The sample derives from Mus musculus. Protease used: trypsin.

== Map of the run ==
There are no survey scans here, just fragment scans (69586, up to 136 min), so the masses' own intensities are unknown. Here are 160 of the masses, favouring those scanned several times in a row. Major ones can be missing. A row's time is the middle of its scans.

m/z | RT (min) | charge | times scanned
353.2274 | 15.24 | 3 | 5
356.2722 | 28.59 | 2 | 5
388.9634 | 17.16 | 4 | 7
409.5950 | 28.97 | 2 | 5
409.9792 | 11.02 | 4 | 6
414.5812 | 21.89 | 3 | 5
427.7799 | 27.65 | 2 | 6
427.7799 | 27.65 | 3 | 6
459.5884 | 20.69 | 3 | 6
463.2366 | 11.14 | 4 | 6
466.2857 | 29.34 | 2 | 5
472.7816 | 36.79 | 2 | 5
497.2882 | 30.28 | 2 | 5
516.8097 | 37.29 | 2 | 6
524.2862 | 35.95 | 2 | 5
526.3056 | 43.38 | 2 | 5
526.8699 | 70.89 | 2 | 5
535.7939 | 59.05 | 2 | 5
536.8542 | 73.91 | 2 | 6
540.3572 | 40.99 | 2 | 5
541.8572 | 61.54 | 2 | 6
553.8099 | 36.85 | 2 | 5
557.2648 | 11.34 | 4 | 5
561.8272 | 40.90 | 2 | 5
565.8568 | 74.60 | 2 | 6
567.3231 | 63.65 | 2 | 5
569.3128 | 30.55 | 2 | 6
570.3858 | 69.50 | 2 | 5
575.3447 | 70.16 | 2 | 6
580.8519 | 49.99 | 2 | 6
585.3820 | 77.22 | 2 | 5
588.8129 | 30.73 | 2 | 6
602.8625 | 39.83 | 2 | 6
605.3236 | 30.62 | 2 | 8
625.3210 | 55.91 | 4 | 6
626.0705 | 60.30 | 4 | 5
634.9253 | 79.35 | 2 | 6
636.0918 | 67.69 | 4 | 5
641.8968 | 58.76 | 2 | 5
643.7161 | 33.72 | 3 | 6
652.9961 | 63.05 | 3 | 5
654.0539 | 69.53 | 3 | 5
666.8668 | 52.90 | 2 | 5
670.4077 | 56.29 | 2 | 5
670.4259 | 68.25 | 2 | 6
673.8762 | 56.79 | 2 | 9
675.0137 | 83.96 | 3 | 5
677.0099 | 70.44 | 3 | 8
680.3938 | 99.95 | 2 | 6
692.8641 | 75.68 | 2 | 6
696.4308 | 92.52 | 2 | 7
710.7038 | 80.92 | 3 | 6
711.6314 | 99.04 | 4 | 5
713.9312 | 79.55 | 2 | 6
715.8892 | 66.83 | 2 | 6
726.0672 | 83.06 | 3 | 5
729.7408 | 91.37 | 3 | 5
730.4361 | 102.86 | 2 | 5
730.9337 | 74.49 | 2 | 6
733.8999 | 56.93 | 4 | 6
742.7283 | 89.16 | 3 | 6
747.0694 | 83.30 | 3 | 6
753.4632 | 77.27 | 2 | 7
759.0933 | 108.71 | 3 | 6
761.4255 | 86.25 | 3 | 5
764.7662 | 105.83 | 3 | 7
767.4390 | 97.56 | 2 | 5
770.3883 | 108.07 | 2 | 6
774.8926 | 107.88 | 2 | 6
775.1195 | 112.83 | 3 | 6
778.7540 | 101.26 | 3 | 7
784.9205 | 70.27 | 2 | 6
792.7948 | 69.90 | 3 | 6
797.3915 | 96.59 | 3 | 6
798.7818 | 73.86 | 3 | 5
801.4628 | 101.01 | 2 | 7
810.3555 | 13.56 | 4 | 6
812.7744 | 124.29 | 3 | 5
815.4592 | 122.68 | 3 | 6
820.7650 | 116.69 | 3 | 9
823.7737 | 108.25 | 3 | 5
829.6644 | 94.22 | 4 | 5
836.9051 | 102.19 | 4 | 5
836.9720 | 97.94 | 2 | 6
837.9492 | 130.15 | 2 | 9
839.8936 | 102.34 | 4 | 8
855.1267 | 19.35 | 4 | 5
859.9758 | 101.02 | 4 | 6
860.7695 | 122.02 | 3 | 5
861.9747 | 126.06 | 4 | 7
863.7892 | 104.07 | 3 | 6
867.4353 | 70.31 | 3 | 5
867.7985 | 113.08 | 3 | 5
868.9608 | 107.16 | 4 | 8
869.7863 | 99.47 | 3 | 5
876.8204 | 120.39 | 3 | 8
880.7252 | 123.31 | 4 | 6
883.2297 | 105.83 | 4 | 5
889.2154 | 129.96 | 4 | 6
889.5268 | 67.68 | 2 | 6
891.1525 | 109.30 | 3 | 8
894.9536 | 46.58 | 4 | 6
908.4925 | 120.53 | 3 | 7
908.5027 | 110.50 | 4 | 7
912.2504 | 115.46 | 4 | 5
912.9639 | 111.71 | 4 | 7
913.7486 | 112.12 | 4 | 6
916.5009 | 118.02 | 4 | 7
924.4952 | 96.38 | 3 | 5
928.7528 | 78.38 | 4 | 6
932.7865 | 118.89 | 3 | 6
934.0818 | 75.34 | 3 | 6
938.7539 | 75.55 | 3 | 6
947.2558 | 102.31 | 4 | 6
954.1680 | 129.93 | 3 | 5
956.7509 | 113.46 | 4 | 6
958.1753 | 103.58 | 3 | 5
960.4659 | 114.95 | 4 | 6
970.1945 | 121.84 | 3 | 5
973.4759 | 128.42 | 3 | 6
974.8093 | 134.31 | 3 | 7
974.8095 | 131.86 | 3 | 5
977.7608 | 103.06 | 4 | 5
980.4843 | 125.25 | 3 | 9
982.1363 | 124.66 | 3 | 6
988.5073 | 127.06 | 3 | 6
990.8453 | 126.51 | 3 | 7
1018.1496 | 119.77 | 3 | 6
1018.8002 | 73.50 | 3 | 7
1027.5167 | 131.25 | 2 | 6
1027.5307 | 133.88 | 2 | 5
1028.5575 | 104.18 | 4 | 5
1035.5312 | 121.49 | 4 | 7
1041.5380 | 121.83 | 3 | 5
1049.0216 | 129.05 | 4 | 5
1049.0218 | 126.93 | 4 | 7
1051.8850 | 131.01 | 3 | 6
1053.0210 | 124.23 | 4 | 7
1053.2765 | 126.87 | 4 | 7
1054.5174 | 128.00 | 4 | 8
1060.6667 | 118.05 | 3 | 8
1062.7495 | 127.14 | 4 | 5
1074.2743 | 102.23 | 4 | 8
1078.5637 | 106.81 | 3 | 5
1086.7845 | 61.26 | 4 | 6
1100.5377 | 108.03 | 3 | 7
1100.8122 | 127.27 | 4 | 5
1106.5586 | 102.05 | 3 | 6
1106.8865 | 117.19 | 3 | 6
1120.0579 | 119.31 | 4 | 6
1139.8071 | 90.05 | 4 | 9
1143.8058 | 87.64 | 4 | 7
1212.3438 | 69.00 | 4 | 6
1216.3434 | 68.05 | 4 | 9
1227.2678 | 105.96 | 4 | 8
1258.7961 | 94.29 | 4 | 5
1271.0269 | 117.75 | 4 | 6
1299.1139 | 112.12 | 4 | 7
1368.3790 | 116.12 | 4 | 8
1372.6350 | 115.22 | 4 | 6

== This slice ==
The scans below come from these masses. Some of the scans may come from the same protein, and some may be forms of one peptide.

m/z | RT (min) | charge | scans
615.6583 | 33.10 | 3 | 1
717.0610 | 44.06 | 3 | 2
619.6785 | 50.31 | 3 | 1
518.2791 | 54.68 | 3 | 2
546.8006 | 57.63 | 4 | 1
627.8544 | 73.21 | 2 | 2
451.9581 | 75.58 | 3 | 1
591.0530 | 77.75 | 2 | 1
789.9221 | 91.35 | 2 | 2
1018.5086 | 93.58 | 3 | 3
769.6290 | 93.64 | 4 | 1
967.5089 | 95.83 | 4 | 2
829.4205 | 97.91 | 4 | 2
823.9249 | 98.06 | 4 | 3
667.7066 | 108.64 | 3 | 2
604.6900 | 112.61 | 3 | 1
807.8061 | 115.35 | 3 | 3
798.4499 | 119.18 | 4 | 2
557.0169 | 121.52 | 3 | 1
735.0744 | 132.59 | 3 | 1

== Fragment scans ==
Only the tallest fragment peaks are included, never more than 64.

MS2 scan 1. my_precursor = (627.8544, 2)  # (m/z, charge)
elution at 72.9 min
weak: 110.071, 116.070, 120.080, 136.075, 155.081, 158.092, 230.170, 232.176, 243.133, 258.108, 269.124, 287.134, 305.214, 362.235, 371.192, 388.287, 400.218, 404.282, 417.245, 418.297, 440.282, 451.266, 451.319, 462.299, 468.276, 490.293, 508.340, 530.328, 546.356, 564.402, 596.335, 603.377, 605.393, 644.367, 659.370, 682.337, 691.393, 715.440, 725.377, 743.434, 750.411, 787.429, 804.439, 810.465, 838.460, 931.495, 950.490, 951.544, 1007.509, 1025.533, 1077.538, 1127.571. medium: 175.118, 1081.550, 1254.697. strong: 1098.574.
Assignment: [+304.2071]-YQELLER (secure)
From: Polyadenylate-binding protein-interacting protein 1 (Paip1, Q8VE62)
Marked peaks: {"immonium Y": 136.075, "y1-NH3": 158.092, "y1": 175.118, "y2-NH3": 287.134, "tag ion": 305.214, "y3-NH3": 400.218, "y3": 417.245, "a1": 440.282, "b1": 468.276, "y4": 530.328, "b2": 596.335, "y5": 659.370, "b3": 725.377, "y6": 787.429, "a4": 810.465, "b4": 838.460, "b5": 951.544, "p": 1254.697}

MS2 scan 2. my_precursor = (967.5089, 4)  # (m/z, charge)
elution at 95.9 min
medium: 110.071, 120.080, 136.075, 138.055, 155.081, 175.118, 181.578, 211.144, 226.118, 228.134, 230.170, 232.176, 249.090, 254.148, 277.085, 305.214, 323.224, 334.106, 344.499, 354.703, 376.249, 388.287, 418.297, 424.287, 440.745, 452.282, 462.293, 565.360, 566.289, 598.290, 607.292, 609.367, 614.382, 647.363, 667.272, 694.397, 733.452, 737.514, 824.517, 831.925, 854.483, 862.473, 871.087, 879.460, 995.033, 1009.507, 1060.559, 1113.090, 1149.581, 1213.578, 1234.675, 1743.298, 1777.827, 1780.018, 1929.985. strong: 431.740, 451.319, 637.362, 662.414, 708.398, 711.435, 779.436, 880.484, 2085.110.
Assignment: [+304.2071]-FGQAATM[+15.9949]EGIGAIGGTPPAFNRPAPGAEFAPNK[+304.2071] (probable)
From: Non-POU domain-containing octamer-binding protein (Nono, Q99K48)
Marked peaks: {"immonium F": 120.080, "internal PG": 155.081, "internal APG": 226.118, "internal GIG": 228.134, "internal TM[+15.9949]": 249.090, "internal M[+15.9949]E": 277.085, "tag ion": 305.214, "internal M[+15.9949]EG": 334.106, "a1": 424.287, "y1": 451.319, "b1": 452.282, "y2": 565.360, "a3": 609.367, "b3": 637.362, "y3": 662.414, "b4": 708.398, "y4": 733.452, "b5": 779.436, "b6-H2O": 862.473, "b6": 880.484, "b7-H2O": 1009.507, "y19-H2O^2+": 1113.090, "b9-CH4SO": 1149.581, "b9": 1213.578, "y9": 1234.675, "y17": 2085.110}

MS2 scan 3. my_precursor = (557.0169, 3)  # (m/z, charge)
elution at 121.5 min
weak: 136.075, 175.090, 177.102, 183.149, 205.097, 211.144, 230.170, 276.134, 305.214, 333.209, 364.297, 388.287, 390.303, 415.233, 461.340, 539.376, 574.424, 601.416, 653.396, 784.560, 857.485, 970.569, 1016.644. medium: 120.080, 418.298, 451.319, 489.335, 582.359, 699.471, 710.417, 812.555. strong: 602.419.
Assignment: [+304.2071]-LALPLFGAMK[+304.2071] (secure)
From: Solute carrier family 4 (anion exchanger), member 1, adaptor protein (Slc4a1ap, E9PX68)
Marked peaks: {"immonium F": 120.080, "internal FG-CO": 177.102, "internal LP-CO": 183.149, "internal FG": 205.097, "internal LP": 211.144, "internal FGA": 276.134, "tag ion": 305.214, "a1": 390.303, "internal PLFG": 415.233, "b1": 418.298, "y1": 451.319, "a2": 461.340, "b2": 489.335, "a3": 574.424, "y2": 582.359, "b3": 602.419, "y3": 653.396, "b4": 699.471, "y4": 710.417, "a5": 784.560, "b5": 812.555, "y5": 857.485, "y6": 970.569, "b7": 1016.644}

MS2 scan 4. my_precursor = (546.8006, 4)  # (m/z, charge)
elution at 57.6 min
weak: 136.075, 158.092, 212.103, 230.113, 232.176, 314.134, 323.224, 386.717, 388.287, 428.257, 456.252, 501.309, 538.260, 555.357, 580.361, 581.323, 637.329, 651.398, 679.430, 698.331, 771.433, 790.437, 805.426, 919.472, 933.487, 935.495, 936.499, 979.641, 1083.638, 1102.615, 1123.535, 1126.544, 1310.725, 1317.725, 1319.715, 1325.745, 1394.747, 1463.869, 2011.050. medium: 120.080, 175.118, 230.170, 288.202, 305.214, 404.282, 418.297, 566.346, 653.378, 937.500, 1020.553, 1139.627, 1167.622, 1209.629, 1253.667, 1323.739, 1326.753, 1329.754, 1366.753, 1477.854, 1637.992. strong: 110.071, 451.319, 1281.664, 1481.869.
Assignment: [+304.2071]-RGPQGYGFNLHSDK[+304.2071] (secure)
From: Na(+)/H(+) exchange regulatory cofactor NHE-RF2 (Nherf2, Q9JHL1)
Marked peaks: {"immonium H": 110.071, "immonium F": 120.080, "immonium Y": 136.075, "tag ion": 305.214, "y4-H2O^2+": 386.717, "y1": 451.319, "b2-NH3": 501.309, "y2": 566.346, "y3": 653.378, "y4": 790.437, "b7": 1020.553, "a8": 1139.627, "b8": 1167.622, "a9": 1253.667, "b9": 1281.664, "a10": 1366.753, "b10": 1394.747}

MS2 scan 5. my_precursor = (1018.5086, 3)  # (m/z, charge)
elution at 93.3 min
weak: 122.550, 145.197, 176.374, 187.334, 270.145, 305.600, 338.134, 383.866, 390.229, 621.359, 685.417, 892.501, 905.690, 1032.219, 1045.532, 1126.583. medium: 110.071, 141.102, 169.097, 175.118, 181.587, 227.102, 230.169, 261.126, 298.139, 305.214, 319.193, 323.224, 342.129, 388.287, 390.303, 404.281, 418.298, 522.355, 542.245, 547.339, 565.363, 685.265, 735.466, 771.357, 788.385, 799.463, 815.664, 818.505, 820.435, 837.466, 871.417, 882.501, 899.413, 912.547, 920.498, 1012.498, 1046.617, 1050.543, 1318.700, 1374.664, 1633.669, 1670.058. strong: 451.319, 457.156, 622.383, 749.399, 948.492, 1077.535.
Assignment: [+304.2071]-IESDAQEPAEPEDDLDIM[+15.9949]LGNK[+304.2071] (secure)
From: Eukaryotic translation initiation factor 2 subunit 2 (Eif2s2, Q99L45)
Marked peaks: {"internal PA-CO": 141.102, "internal PA": 169.097, "internal EP": 227.102, "internal IM[+15.9949]": 261.126, "internal EPA": 298.139, "tag ion": 305.214, "internal PED": 342.129, "a1": 390.303, "b1": 418.298, "y1": 451.319, "internal PEDD": 457.156, "b2": 547.339, "y2": 565.363, "y3": 622.383, "internal PEDDLD": 685.265, "y4": 735.466, "b4": 749.399, "y5-CH4SO": 818.505, "b5": 820.435, "y5": 882.501, "a6": 920.498, "b6": 948.492, "p-H2O^3+": 1012.498, "y7-CH4SO": 1046.617, "b7": 1077.535, "b10": 1374.664}

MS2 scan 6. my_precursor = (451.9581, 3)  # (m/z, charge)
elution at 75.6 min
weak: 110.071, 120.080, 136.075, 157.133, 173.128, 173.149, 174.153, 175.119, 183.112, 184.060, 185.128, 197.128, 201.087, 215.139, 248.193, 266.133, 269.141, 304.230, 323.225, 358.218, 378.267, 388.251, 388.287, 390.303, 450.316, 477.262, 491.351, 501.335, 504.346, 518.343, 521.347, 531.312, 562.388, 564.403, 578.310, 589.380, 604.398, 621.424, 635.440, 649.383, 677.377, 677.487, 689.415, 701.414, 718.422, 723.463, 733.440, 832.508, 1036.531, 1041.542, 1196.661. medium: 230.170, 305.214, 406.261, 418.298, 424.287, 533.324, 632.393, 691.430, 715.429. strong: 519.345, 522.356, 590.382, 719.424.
Assignment: [+304.2071]-TLAEIAK[+304.2071] (probable)
From: Non-POU domain-containing octamer-binding protein (Nono, Q99K48) (or a close relative)
Marked peaks: {"internal LA-CO": 157.133, "internal LA": 185.128, "internal AE": 201.087, "tag ion": 305.214, "a1": 378.267, "b1": 406.261, "a2": 491.351, "b2-H2O": 501.335, "y2-H2O": 504.346, "b2": 519.345, "y2": 522.356, "a3": 562.388, "b3": 590.382, "y3": 635.440, "a4": 691.430, "b4-H2O": 701.414, "b4": 719.424, "b5": 832.508}

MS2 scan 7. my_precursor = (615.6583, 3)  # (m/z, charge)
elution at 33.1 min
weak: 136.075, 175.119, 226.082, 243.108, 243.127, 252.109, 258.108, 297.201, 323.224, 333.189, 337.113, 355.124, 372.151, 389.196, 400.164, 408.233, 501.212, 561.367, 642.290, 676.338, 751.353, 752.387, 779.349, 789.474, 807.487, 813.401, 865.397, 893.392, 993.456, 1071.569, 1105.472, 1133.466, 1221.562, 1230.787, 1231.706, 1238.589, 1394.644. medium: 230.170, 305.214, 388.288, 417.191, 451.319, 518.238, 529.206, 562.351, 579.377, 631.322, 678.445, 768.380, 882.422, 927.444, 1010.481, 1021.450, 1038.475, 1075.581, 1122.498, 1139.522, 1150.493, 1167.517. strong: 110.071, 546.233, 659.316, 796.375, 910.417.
Assignment: RMEELHNQEVQK[+304.2071] (secure)
From: Non-POU domain-containing octamer-binding protein (Nono, Q99K48)
Marked peaks: {"immonium H": 110.071, "internal NQ": 243.108, "internal HN": 252.109, "internal QE": 258.108, "tag ion": 305.214, "internal NQE": 372.151, "a3": 389.196, "b3-NH3": 400.164, "b3": 417.191, "y1": 451.319, "a4": 518.238, "b4-NH3": 529.206, "b4": 546.233, "y2-H2O": 561.367, "y2-NH3": 562.351, "y2": 579.377, "a5": 631.322, "b5-NH3": 642.290, "b5": 659.316, "y3": 678.445, "a6": 768.380, "b6-NH3": 779.349, "y4-H2O": 789.474, "b6": 796.375, "y4": 807.487, "a7": 882.422, "b7-NH3": 893.392, "b7": 910.417, "a8": 1010.481, "b8-NH3": 1021.450, "b8": 1038.475, "a9": 1139.522, "b9-NH3": 1150.493, "b9": 1167.517, "b11": 1394.644}

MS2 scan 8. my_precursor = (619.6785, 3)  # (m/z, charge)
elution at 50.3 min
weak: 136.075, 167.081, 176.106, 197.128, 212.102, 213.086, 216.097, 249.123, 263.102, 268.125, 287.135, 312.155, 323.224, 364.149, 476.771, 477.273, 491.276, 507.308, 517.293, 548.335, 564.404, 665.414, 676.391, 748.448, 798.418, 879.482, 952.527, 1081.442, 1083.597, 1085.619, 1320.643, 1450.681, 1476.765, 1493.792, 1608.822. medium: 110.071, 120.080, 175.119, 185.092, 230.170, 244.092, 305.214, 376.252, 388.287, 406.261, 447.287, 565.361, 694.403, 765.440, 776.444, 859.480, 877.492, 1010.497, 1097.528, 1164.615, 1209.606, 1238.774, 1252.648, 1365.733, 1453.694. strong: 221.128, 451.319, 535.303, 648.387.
Assignment: [+304.2071]-TELQTTNAENK[+304.2071] (secure)
From: Solute carrier family 4 (anion exchanger), member 1, adaptor protein (Slc4a1ap, E9PX68)
Marked peaks: {"internal TNA": 287.135, "tag ion": 305.214, "b1": 406.261, "y1": 451.319, "a2": 507.308, "b2-H2O": 517.293, "b2": 535.303, "y2-NH3": 548.335, "y2": 565.361, "b3": 648.387, "y3-H2O": 676.391, "y3": 694.403, "a4": 748.448, "y4": 765.440, "b4": 776.444, "b5-H2O": 859.480, "b5": 877.492, "y5": 879.482}

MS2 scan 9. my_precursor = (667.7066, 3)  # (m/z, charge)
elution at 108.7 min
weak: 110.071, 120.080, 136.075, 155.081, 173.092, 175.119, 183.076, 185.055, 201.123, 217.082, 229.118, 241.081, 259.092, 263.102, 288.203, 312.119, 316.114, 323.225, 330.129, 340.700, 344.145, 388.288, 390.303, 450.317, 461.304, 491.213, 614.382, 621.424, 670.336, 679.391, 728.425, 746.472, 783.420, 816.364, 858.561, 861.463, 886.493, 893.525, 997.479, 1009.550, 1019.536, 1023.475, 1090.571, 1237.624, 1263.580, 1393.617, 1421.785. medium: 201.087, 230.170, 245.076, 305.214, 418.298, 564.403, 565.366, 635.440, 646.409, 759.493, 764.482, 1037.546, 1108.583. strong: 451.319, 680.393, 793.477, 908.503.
Assignment: [+304.2071]-IFDIDEAEEAIK[+304.2071] (secure)
From: Eukaryotic translation initiation factor 2 subunit 2 (Eif2s2, Q99L45)
Marked peaks: {"immonium F": 120.080, "internal EA-CO": 173.092, "internal EA-H2O": 183.076, "internal EA": 201.087, "internal DI-CO": 201.123, "internal DE-CO": 217.082, "internal DI": 229.118, "internal EE-H2O": 241.081, "internal DE": 245.076, "internal EE": 259.092, "internal FD": 263.102, "tag ion": 305.214, "internal EAE-H2O": 312.119, "internal DEA": 316.114, "internal EAE": 330.129, "internal DID": 344.145, "a1": 390.303, "b1": 418.298, "y1": 451.319, "internal FDID": 491.213, "y2": 564.403, "b2": 565.366, "y3": 635.440, "b3": 680.393, "y4-H2O": 746.472, "y4": 764.482, "b4": 793.477, "y5": 893.525, "b5": 908.503, "a6": 1009.550, "b6-H2O": 1019.536, "b6": 1037.546, "b7-H2O": 1090.571, "b7": 1108.583, "b8": 1237.624}

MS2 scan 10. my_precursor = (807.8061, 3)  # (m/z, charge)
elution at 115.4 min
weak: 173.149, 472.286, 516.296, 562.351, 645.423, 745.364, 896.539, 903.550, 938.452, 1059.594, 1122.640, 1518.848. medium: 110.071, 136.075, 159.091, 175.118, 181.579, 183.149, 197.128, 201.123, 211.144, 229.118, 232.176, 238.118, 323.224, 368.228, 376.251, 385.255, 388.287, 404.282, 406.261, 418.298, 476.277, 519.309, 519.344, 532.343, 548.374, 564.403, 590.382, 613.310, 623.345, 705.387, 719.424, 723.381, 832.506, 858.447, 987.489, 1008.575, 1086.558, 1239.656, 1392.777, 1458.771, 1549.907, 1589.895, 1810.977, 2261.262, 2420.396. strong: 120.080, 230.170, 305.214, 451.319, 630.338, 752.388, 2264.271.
Relative to scan 6, the neutral mass is about 1067.54 Da heavier. Shared peaks include that scan's b1, b2, b3, b4 and b5. Shifted by that mass: that scan's y2 to 1589.895 (y11 here).
Assignment: [+304.2071]-TLAEIAK[+304.2071]VELDNMPLR (secure)
From: Non-POU domain-containing octamer-binding protein (Nono, Q99K48)
Marked peaks: {"y1": 175.118, "tag ion": 305.214, "y3-NH3": 368.228, "y3": 385.255, "b1": 406.261, "y4": 516.296, "b2": 519.344, "b3": 590.382, "y5-NH3": 613.310, "y5": 630.338, "b4": 719.424, "y6": 745.364, "b5": 832.506, "y7": 858.447, "b11^2+": 896.539, "b6": 903.550, "y8": 987.489, "y15^2+": 1008.575, "y9": 1086.558, "y10": 1518.848, "y11": 1589.895}

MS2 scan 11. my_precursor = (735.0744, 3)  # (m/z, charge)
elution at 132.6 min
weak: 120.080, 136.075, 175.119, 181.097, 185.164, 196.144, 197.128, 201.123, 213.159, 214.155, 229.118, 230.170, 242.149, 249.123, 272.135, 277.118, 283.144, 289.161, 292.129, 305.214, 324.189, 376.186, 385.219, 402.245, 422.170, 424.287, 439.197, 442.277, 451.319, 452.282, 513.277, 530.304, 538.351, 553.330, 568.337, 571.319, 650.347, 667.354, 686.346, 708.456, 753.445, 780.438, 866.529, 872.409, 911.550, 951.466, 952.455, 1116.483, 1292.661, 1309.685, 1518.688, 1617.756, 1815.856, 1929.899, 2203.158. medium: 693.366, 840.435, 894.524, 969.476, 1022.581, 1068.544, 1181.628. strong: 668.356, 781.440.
Assignment: [+304.2071]-FTDLIQLVEFYQLNR (secure)
From: Growth factor receptor-bound protein 14 (Grb14, Q9JLM9)
Marked peaks: {"immonium F": 120.080, "immonium Y": 136.075, "y1": 175.119, "internal LV-CO": 185.164, "internal DL-CO": 201.123, "internal LV": 213.159, "internal IQ-CO": 214.155, "internal DL": 229.118, "internal IQ": 242.149, "internal EF-CO": 249.123, "y2-NH3": 272.135, "internal EF": 277.118, "y2": 289.161, "internal YQ": 292.129, "tag ion": 305.214, "internal VEF": 376.186, "y3-NH3": 385.219, "y3": 402.245, "a1": 424.287, "internal FYQ": 439.197, "b1": 452.282, "y4-NH3": 513.277, "y4": 530.304, "b2": 553.330, "b3-H2O": 650.347, "b3": 668.356, "y5": 693.366, "a4": 753.445, "b4": 781.440, "y6": 840.435, "a5": 866.529, "b5": 894.524, "y7-H2O": 951.466, "y7-NH3": 952.455, "y7": 969.476, "b6": 1022.581, "y8": 1068.544, "y9": 1181.628, "y10-NH3": 1292.661, "y10": 1309.685}

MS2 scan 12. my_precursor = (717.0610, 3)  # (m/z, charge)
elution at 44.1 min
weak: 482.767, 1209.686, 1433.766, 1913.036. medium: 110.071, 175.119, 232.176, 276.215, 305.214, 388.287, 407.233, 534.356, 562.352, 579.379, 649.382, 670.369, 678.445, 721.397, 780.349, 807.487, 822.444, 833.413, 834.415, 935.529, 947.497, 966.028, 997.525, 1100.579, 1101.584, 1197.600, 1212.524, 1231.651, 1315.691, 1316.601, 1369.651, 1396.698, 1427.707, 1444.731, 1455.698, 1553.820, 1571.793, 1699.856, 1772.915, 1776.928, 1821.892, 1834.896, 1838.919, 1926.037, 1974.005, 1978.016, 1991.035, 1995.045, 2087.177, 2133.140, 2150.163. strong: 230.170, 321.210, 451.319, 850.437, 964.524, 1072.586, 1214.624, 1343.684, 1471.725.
Against scan 7, this peptide measures about 304.21 Da heavier. The peaks in common include that scan's y1, y2, y3 and y4. Moved by the same mass: that scan's b3 to 721.397, b4 to 850.437, b6 to 1100.579, b7 to 1214.624, b9 to 1471.725.
Assignment: [+304.2071]-RMEELHNQEVQK[+304.2071] (secure)
From: Non-POU domain-containing octamer-binding protein (Nono, Q99K48)
Marked peaks: {"immonium H": 110.071, "tag ion": 305.214, "y1": 451.319, "y2-NH3": 562.352, "y2": 579.379, "y3": 678.445, "b3": 721.397, "y4": 807.487, "a4": 822.444, "b4-NH3": 833.413, "b4": 850.437, "a6": 1072.586, "b6": 1100.579, "b7-NH3": 1197.600, "b7": 1214.624, "b9": 1471.725}

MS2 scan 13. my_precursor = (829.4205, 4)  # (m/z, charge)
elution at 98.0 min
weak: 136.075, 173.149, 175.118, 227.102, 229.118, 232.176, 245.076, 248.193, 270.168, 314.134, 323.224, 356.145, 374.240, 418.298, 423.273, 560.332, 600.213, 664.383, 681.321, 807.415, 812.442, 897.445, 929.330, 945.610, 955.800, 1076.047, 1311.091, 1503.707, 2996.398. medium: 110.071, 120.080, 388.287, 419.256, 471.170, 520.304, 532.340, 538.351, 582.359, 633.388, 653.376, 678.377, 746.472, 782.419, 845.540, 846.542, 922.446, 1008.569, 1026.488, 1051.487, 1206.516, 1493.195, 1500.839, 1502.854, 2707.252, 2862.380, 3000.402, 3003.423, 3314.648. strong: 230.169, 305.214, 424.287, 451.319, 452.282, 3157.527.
Assignment: [+304.2071]-FPEEDEILEK[+304.2071]DEALEDEDSK[+304.2071] and a sodium ion in place of a proton (+21.982 Da), position not fixed by the fragments (probable)
From: Eukaryotic translation initiation factor 2 subunit 2 (Eif2s2, Q99L45)
Marked peaks: {"immonium F": 120.080, "tag ion": 305.214, "internal PEE": 356.145, "a1": 424.287, "y1": 451.319, "b1": 452.282, "internal PEED": 471.170, "y2": 538.351, "internal PEEDE": 600.213, "y3": 653.376, "b3": 678.377, "y9^2+": 681.321, "y4": 782.419, "b4": 807.415, "y5": 897.445, "b5": 922.446, "y6": 1026.488, "b6": 1051.487, "y13^2+": 1076.047, "p": 3314.648}

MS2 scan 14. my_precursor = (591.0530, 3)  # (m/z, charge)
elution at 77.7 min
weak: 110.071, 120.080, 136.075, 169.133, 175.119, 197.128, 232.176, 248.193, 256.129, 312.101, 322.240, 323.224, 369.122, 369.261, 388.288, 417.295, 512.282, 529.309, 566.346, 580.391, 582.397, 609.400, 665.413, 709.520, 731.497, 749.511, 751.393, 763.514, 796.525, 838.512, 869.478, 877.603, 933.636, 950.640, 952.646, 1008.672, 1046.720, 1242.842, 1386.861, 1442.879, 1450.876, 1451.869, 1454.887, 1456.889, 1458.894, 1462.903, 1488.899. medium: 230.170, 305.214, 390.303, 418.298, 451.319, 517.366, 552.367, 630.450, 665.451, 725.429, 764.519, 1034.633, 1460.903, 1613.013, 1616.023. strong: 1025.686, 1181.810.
Assignment: [+304.2071]-K[+304.2071]PVLPVPSAVR (secure)
From: Solute carrier family 4 (anion exchanger), member 1, adaptor protein (Slc4a1ap, E9PX68)
Marked peaks: {"y1": 175.119, "tag ion": 305.214, "b1^2+": 369.261, "y5-NH3": 512.282, "y5": 529.309, "a1": 709.520, "y7": 725.429, "y8": 838.512, "b3": 933.636, "y10": 1034.633, "b4": 1046.720, "b6": 1242.842}

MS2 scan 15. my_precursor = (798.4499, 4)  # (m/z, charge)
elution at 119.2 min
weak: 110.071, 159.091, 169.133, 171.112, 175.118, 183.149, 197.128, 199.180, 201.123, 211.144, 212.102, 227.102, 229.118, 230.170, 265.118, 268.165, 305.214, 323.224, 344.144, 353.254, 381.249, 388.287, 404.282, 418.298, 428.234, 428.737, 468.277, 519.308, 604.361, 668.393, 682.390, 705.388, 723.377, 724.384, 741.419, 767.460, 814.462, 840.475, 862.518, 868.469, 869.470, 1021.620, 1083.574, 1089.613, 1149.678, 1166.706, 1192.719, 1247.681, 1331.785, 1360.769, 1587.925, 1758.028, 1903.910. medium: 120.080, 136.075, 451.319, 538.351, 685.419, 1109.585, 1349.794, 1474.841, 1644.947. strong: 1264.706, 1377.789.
Assignment: [+304.2071]-IRPGGVHQDLPLGLLDDIYEFSK[+304.2071] (secure)
From: NADH dehydrogenase [ubiquinone] iron-sulfur protein 2, mitochondrial (Ndufs2, Q91WD5)
Marked peaks: {"immonium H": 110.071, "immonium F": 120.080, "immonium Y": 136.075, "internal LG": 171.112, "internal LP-CO": 183.149, "internal DL-CO": 201.123, "internal LP": 211.144, "internal PGG": 212.102, "internal DL": 229.118, "internal PLG": 268.165, "tag ion": 305.214, "internal LDD": 344.144, "internal LPLG": 381.249, "b1": 418.298, "y1": 451.319, "y2": 538.351, "y3-NH3": 668.393, "y3": 685.419, "y4": 814.462, "b7": 1021.620, "b8": 1149.678, "b9-NH3": 1247.681, "b9": 1264.706, "a10": 1349.794, "b10-NH3": 1360.769, "b10": 1377.789, "b11": 1474.841, "b12": 1587.925, "b13": 1644.947, "b14": 1758.028}

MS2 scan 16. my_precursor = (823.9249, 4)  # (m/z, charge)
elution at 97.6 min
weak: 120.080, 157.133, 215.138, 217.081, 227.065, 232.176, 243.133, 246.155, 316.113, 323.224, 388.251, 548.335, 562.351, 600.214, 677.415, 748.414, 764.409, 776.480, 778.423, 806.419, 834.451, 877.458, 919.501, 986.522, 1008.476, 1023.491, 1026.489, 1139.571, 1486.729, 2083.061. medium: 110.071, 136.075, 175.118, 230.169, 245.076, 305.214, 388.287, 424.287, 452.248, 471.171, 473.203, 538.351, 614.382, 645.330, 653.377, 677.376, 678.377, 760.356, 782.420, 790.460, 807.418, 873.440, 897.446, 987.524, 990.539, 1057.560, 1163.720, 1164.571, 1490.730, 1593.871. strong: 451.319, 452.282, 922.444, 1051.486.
Against scan 13, this peptide measures about 21.98 Da lighter. Recurring here: that scan's b5, b6, y1, y2, y3, y4, y5 and y6.
Assignment: [+304.2071]-FPEEDEILEK[+304.2071]DEALEDEDSK[+304.2071] (secure)
From: Eukaryotic translation initiation factor 2 subunit 2 (Eif2s2, Q99L45)
Marked peaks: {"immonium F": 120.080, "internal EI-CO": 215.138, "internal ED-CO": 217.081, "internal ED-H2O": 227.065, "internal EI": 243.133, "internal ED": 245.076, "tag ion": 305.214, "internal DEA": 316.113, "a1": 424.287, "y1": 451.319, "b1": 452.282, "internal PEED": 471.171, "y2": 538.351, "internal K[+304.2071]D": 548.335, "internal EK[+304.2071]": 562.351, "internal PEEDE": 600.214, "y3": 653.377, "internal EK[+304.2071]D": 677.376, "b3": 678.377, "internal K[+304.2071]DEA": 748.414, "y4-H2O": 764.409, "y4": 782.420, "internal LEK[+304.2071]D": 790.460, "internal EK[+304.2071]DE": 806.419, "b4": 807.418, "y5": 897.446, "b5": 922.444, "y6-H2O": 1008.476, "a6": 1023.491, "y6": 1026.489, "b6": 1051.486, "y7": 1139.571, "b7": 1164.571, "b12": 2083.061}
Probable co-eluting peptide: [+304.2071]-M[+15.9949]PPYDEETQAIIDAAQEAR [z=3] - y1 175.118, y2 246.155, y6 645.330, y7 760.356, y8 873.440, y9 986.522, y10 1057.560

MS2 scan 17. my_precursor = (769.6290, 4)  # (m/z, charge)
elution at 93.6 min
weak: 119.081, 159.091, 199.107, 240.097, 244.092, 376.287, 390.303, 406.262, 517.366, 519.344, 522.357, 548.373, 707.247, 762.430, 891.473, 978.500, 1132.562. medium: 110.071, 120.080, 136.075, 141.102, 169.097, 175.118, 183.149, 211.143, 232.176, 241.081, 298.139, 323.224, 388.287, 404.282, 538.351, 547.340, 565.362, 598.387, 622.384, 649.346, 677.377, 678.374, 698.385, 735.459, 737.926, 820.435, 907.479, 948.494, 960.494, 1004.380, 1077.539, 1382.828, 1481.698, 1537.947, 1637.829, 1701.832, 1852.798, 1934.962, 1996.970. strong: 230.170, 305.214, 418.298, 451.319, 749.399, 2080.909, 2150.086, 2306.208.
Relative to scan 5, the neutral mass is about 21.98 Da heavier. Recurring here: that scan's b2, b4, b5, b6, b7, y1, y2 and y3.
Assignment: [+304.2071]-IESDAQEPAEPEDDLDIM[+15.9949]LGNK[+304.2071], carrying a sodium ion in place of a proton (+21.982 Da) at an undetermined site (probable)
From: Eukaryotic translation initiation factor 2 subunit 2 (Eif2s2, Q99L45)
Marked peaks: {"internal EPA": 298.139, "tag ion": 305.214, "a1": 390.303, "b1": 418.298, "y1": 451.319, "a2": 519.344, "b2": 547.340, "y2": 565.362, "y3": 622.384, "internal PE[+21.9819]DDLD": 707.247, "b4": 749.399, "b5": 820.435, "b6": 948.494, "b7": 1077.539, "y12-CH4SO": 1637.829, "y12": 1701.832, "b14": 1852.798, "y15-CH4SO": 1934.962, "b16": 2080.909}

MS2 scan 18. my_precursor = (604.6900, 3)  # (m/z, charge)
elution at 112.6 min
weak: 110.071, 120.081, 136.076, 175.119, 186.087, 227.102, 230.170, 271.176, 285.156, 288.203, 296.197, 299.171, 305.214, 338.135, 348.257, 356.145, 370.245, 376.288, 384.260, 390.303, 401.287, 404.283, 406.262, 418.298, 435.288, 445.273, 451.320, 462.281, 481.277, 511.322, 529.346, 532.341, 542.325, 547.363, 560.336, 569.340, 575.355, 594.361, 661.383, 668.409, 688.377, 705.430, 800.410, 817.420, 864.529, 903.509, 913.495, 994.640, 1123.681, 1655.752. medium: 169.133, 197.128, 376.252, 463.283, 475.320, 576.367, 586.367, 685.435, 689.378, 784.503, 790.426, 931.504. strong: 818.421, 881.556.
Assignment: [+304.2071]-ASPEELPVVGQLLR (secure)
From: Testis-expressed protein 10 (Tex10, Q3URQ0)
Marked peaks: {"internal PV-CO": 169.133, "y1": 175.119, "internal GQ": 186.087, "internal PV": 197.128, "internal PE": 227.102, "y2-NH3": 271.176, "internal VGQ": 285.156, "y2": 288.203, "internal PVV": 296.197, "internal GQL": 299.171, "tag ion": 305.214, "internal PEE-H2O": 338.135, "a1": 348.257, "internal PEE": 356.145, "b1": 376.252, "y3-NH3": 384.260, "y3": 401.287, "a2": 435.288, "b2-H2O": 445.273, "b2": 463.283, "internal PVVGQ": 481.277, "y4": 529.346, "a3": 532.341, "b3-H2O": 542.325, "b3": 560.336, "y5-NH3": 569.340, "y5": 586.367, "internal PVVGQL": 594.361, "a4": 661.383, "y6-NH3": 668.409, "y6": 685.435, "b4": 689.378, "y7": 784.503, "a5": 790.426, "b5-H2O": 800.410, "b5": 818.421, "y8-NH3": 864.529, "y8": 881.556, "a6": 903.509, "b6-H2O": 913.495, "b6": 931.504, "y9": 994.640, "y10": 1123.681}

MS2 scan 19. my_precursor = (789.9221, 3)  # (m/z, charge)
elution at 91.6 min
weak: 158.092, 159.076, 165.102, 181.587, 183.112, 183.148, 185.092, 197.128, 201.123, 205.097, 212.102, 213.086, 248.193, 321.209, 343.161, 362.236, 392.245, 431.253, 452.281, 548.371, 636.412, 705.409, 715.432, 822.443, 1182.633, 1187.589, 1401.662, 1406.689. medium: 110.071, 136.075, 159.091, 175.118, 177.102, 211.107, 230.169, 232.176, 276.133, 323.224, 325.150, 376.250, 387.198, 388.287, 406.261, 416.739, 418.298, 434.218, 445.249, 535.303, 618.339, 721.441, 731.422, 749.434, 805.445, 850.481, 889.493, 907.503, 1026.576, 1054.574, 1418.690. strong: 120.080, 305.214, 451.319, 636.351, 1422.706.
Assignment: unassigned

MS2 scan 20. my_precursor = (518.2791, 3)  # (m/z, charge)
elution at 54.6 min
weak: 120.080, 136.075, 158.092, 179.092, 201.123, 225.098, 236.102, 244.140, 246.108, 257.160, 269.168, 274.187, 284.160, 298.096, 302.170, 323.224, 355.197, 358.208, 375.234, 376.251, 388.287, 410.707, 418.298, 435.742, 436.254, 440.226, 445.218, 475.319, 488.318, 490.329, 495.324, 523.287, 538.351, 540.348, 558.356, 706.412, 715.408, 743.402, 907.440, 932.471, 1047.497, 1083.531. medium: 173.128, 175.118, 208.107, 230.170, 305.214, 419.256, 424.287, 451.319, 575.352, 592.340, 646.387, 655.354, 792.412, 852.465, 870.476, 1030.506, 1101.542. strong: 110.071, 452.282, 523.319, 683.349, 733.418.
Assignment: [+304.2071]-FAC[+57.0215]HSASLTVR (secure)
From: Non-POU domain-containing octamer-binding protein (Nono, Q99K48)
Marked peaks: {"immonium H": 110.071, "immonium F": 120.080, "y1-NH3": 158.092, "internal SL-CO": 173.128, "y1": 175.118, "internal SL": 201.123, "internal HS": 225.098, "internal SAS": 246.108, "y2-NH3": 257.160, "y2": 274.187, "internal SLT-H2O": 284.160, "internal C[+57.0215]H": 298.096, "internal SLT": 302.170, "tag ion": 305.214, "y3-NH3": 358.208, "y3": 375.234, "b4^2+": 410.707, "a1": 424.287, "y8^2+": 435.742, "b5-H2O^2+": 445.218, "b1": 452.282, "y4": 488.318, "a2": 495.324, "b2": 523.319, "y5": 575.352, "y6": 646.387, "a3": 655.354, "b3": 683.349, "y7-H2O": 715.408, "y7": 733.418, "y8-H2O": 852.465, "y8": 870.476, "b5": 907.440, "y9": 1030.506, "b7-H2O": 1047.497, "y10-H2O": 1083.531, "y10": 1101.542}

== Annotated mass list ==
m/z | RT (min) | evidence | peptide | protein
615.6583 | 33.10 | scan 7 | RMEELHNQEVQK[+304.2071] | Nono
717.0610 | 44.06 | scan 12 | [+304.2071]-RMEELHNQEVQK[+304.2071] | Nono
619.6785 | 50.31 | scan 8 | [+304.2071]-TELQTTNAENK[+304.2071] | Slc4a1ap
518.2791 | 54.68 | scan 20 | [+304.2071]-FAC[+57.0215]HSASLTVR | Nono
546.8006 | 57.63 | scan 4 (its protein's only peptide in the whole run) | [+304.2071]-RGPQGYGFNLHSDK[+304.2071] | Nherf2 (rests on one peptide)
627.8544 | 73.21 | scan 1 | [+304.2071]-YQELLER | Paip1
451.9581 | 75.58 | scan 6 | [+304.2071]-TLAEIAK[+304.2071] | Nono (or a close relative)
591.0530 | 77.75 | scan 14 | [+304.2071]-K[+304.2071]PVLPVPSAVR | Slc4a1ap
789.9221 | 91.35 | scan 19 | unknown | -
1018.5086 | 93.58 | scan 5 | [+304.2071]-IESDAQEPAEPEDDLDIM[+15.9949]LGNK[+304.2071] | Eif2s2
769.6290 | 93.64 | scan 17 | [+304.2071]-IESDAQEPAEPEDDLDIM[+15.9949]LGNK[+304.2071], carrying a sodium ion in place of a proton (+21.982 Da) at an undetermined site | Eif2s2
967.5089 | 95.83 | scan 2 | [+304.2071]-FGQAATM[+15.9949]EGIGAIGGTPPAFNRPAPGAEFAPNK[+304.2071] | Nono
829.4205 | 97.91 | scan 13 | [+304.2071]-FPEEDEILEK[+304.2071]DEALEDEDSK[+304.2071] with a sodium ion in place of a proton (+21.982 Da); the site is not settled | Eif2s2
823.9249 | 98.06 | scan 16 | [+304.2071]-FPEEDEILEK[+304.2071]DEALEDEDSK[+304.2071] | Eif2s2
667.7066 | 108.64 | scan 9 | [+304.2071]-IFDIDEAEEAIK[+304.2071] | Eif2s2
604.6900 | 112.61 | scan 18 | [+304.2071]-ASPEELPVVGQLLR | Tex10
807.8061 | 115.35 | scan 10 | [+304.2071]-TLAEIAK[+304.2071]VELDNMPLR | Nono
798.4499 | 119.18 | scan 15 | [+304.2071]-IRPGGVHQDLPLGLLDDIYEFSK[+304.2071] | Ndufs2
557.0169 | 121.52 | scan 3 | [+304.2071]-LALPLFGAMK[+304.2071] | Slc4a1ap
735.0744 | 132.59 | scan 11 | [+304.2071]-FTDLIQLVEFYQLNR | Grb14

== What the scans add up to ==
- Scans 2, 6, 7, 10, 12 and 20: 5 peptides of Non-POU domain-containing octamer-binding protein (Nono, Q99K48). These scans cover residues 122-137, 145-155, 327-338 and 437-469 of its 473 residues. 1 of the peptides could also come from a close relative.
- Scans 3, 8 and 14: 3 peptides of Solute carrier family 4 (anion exchanger), member 1, adaptor protein (Slc4a1ap, E9PX68). These scans cover residues 22-32, 535-545 and 549-558 of its 744 residues.
- Scans 5, 9, 13, 16 and 17: 3 peptides of Eukaryotic translation initiation factor 2 subunit 2 (Eif2s2, Q99L45). These scans cover residues 88-99, 103-124 and 133-152 of its 331 residues.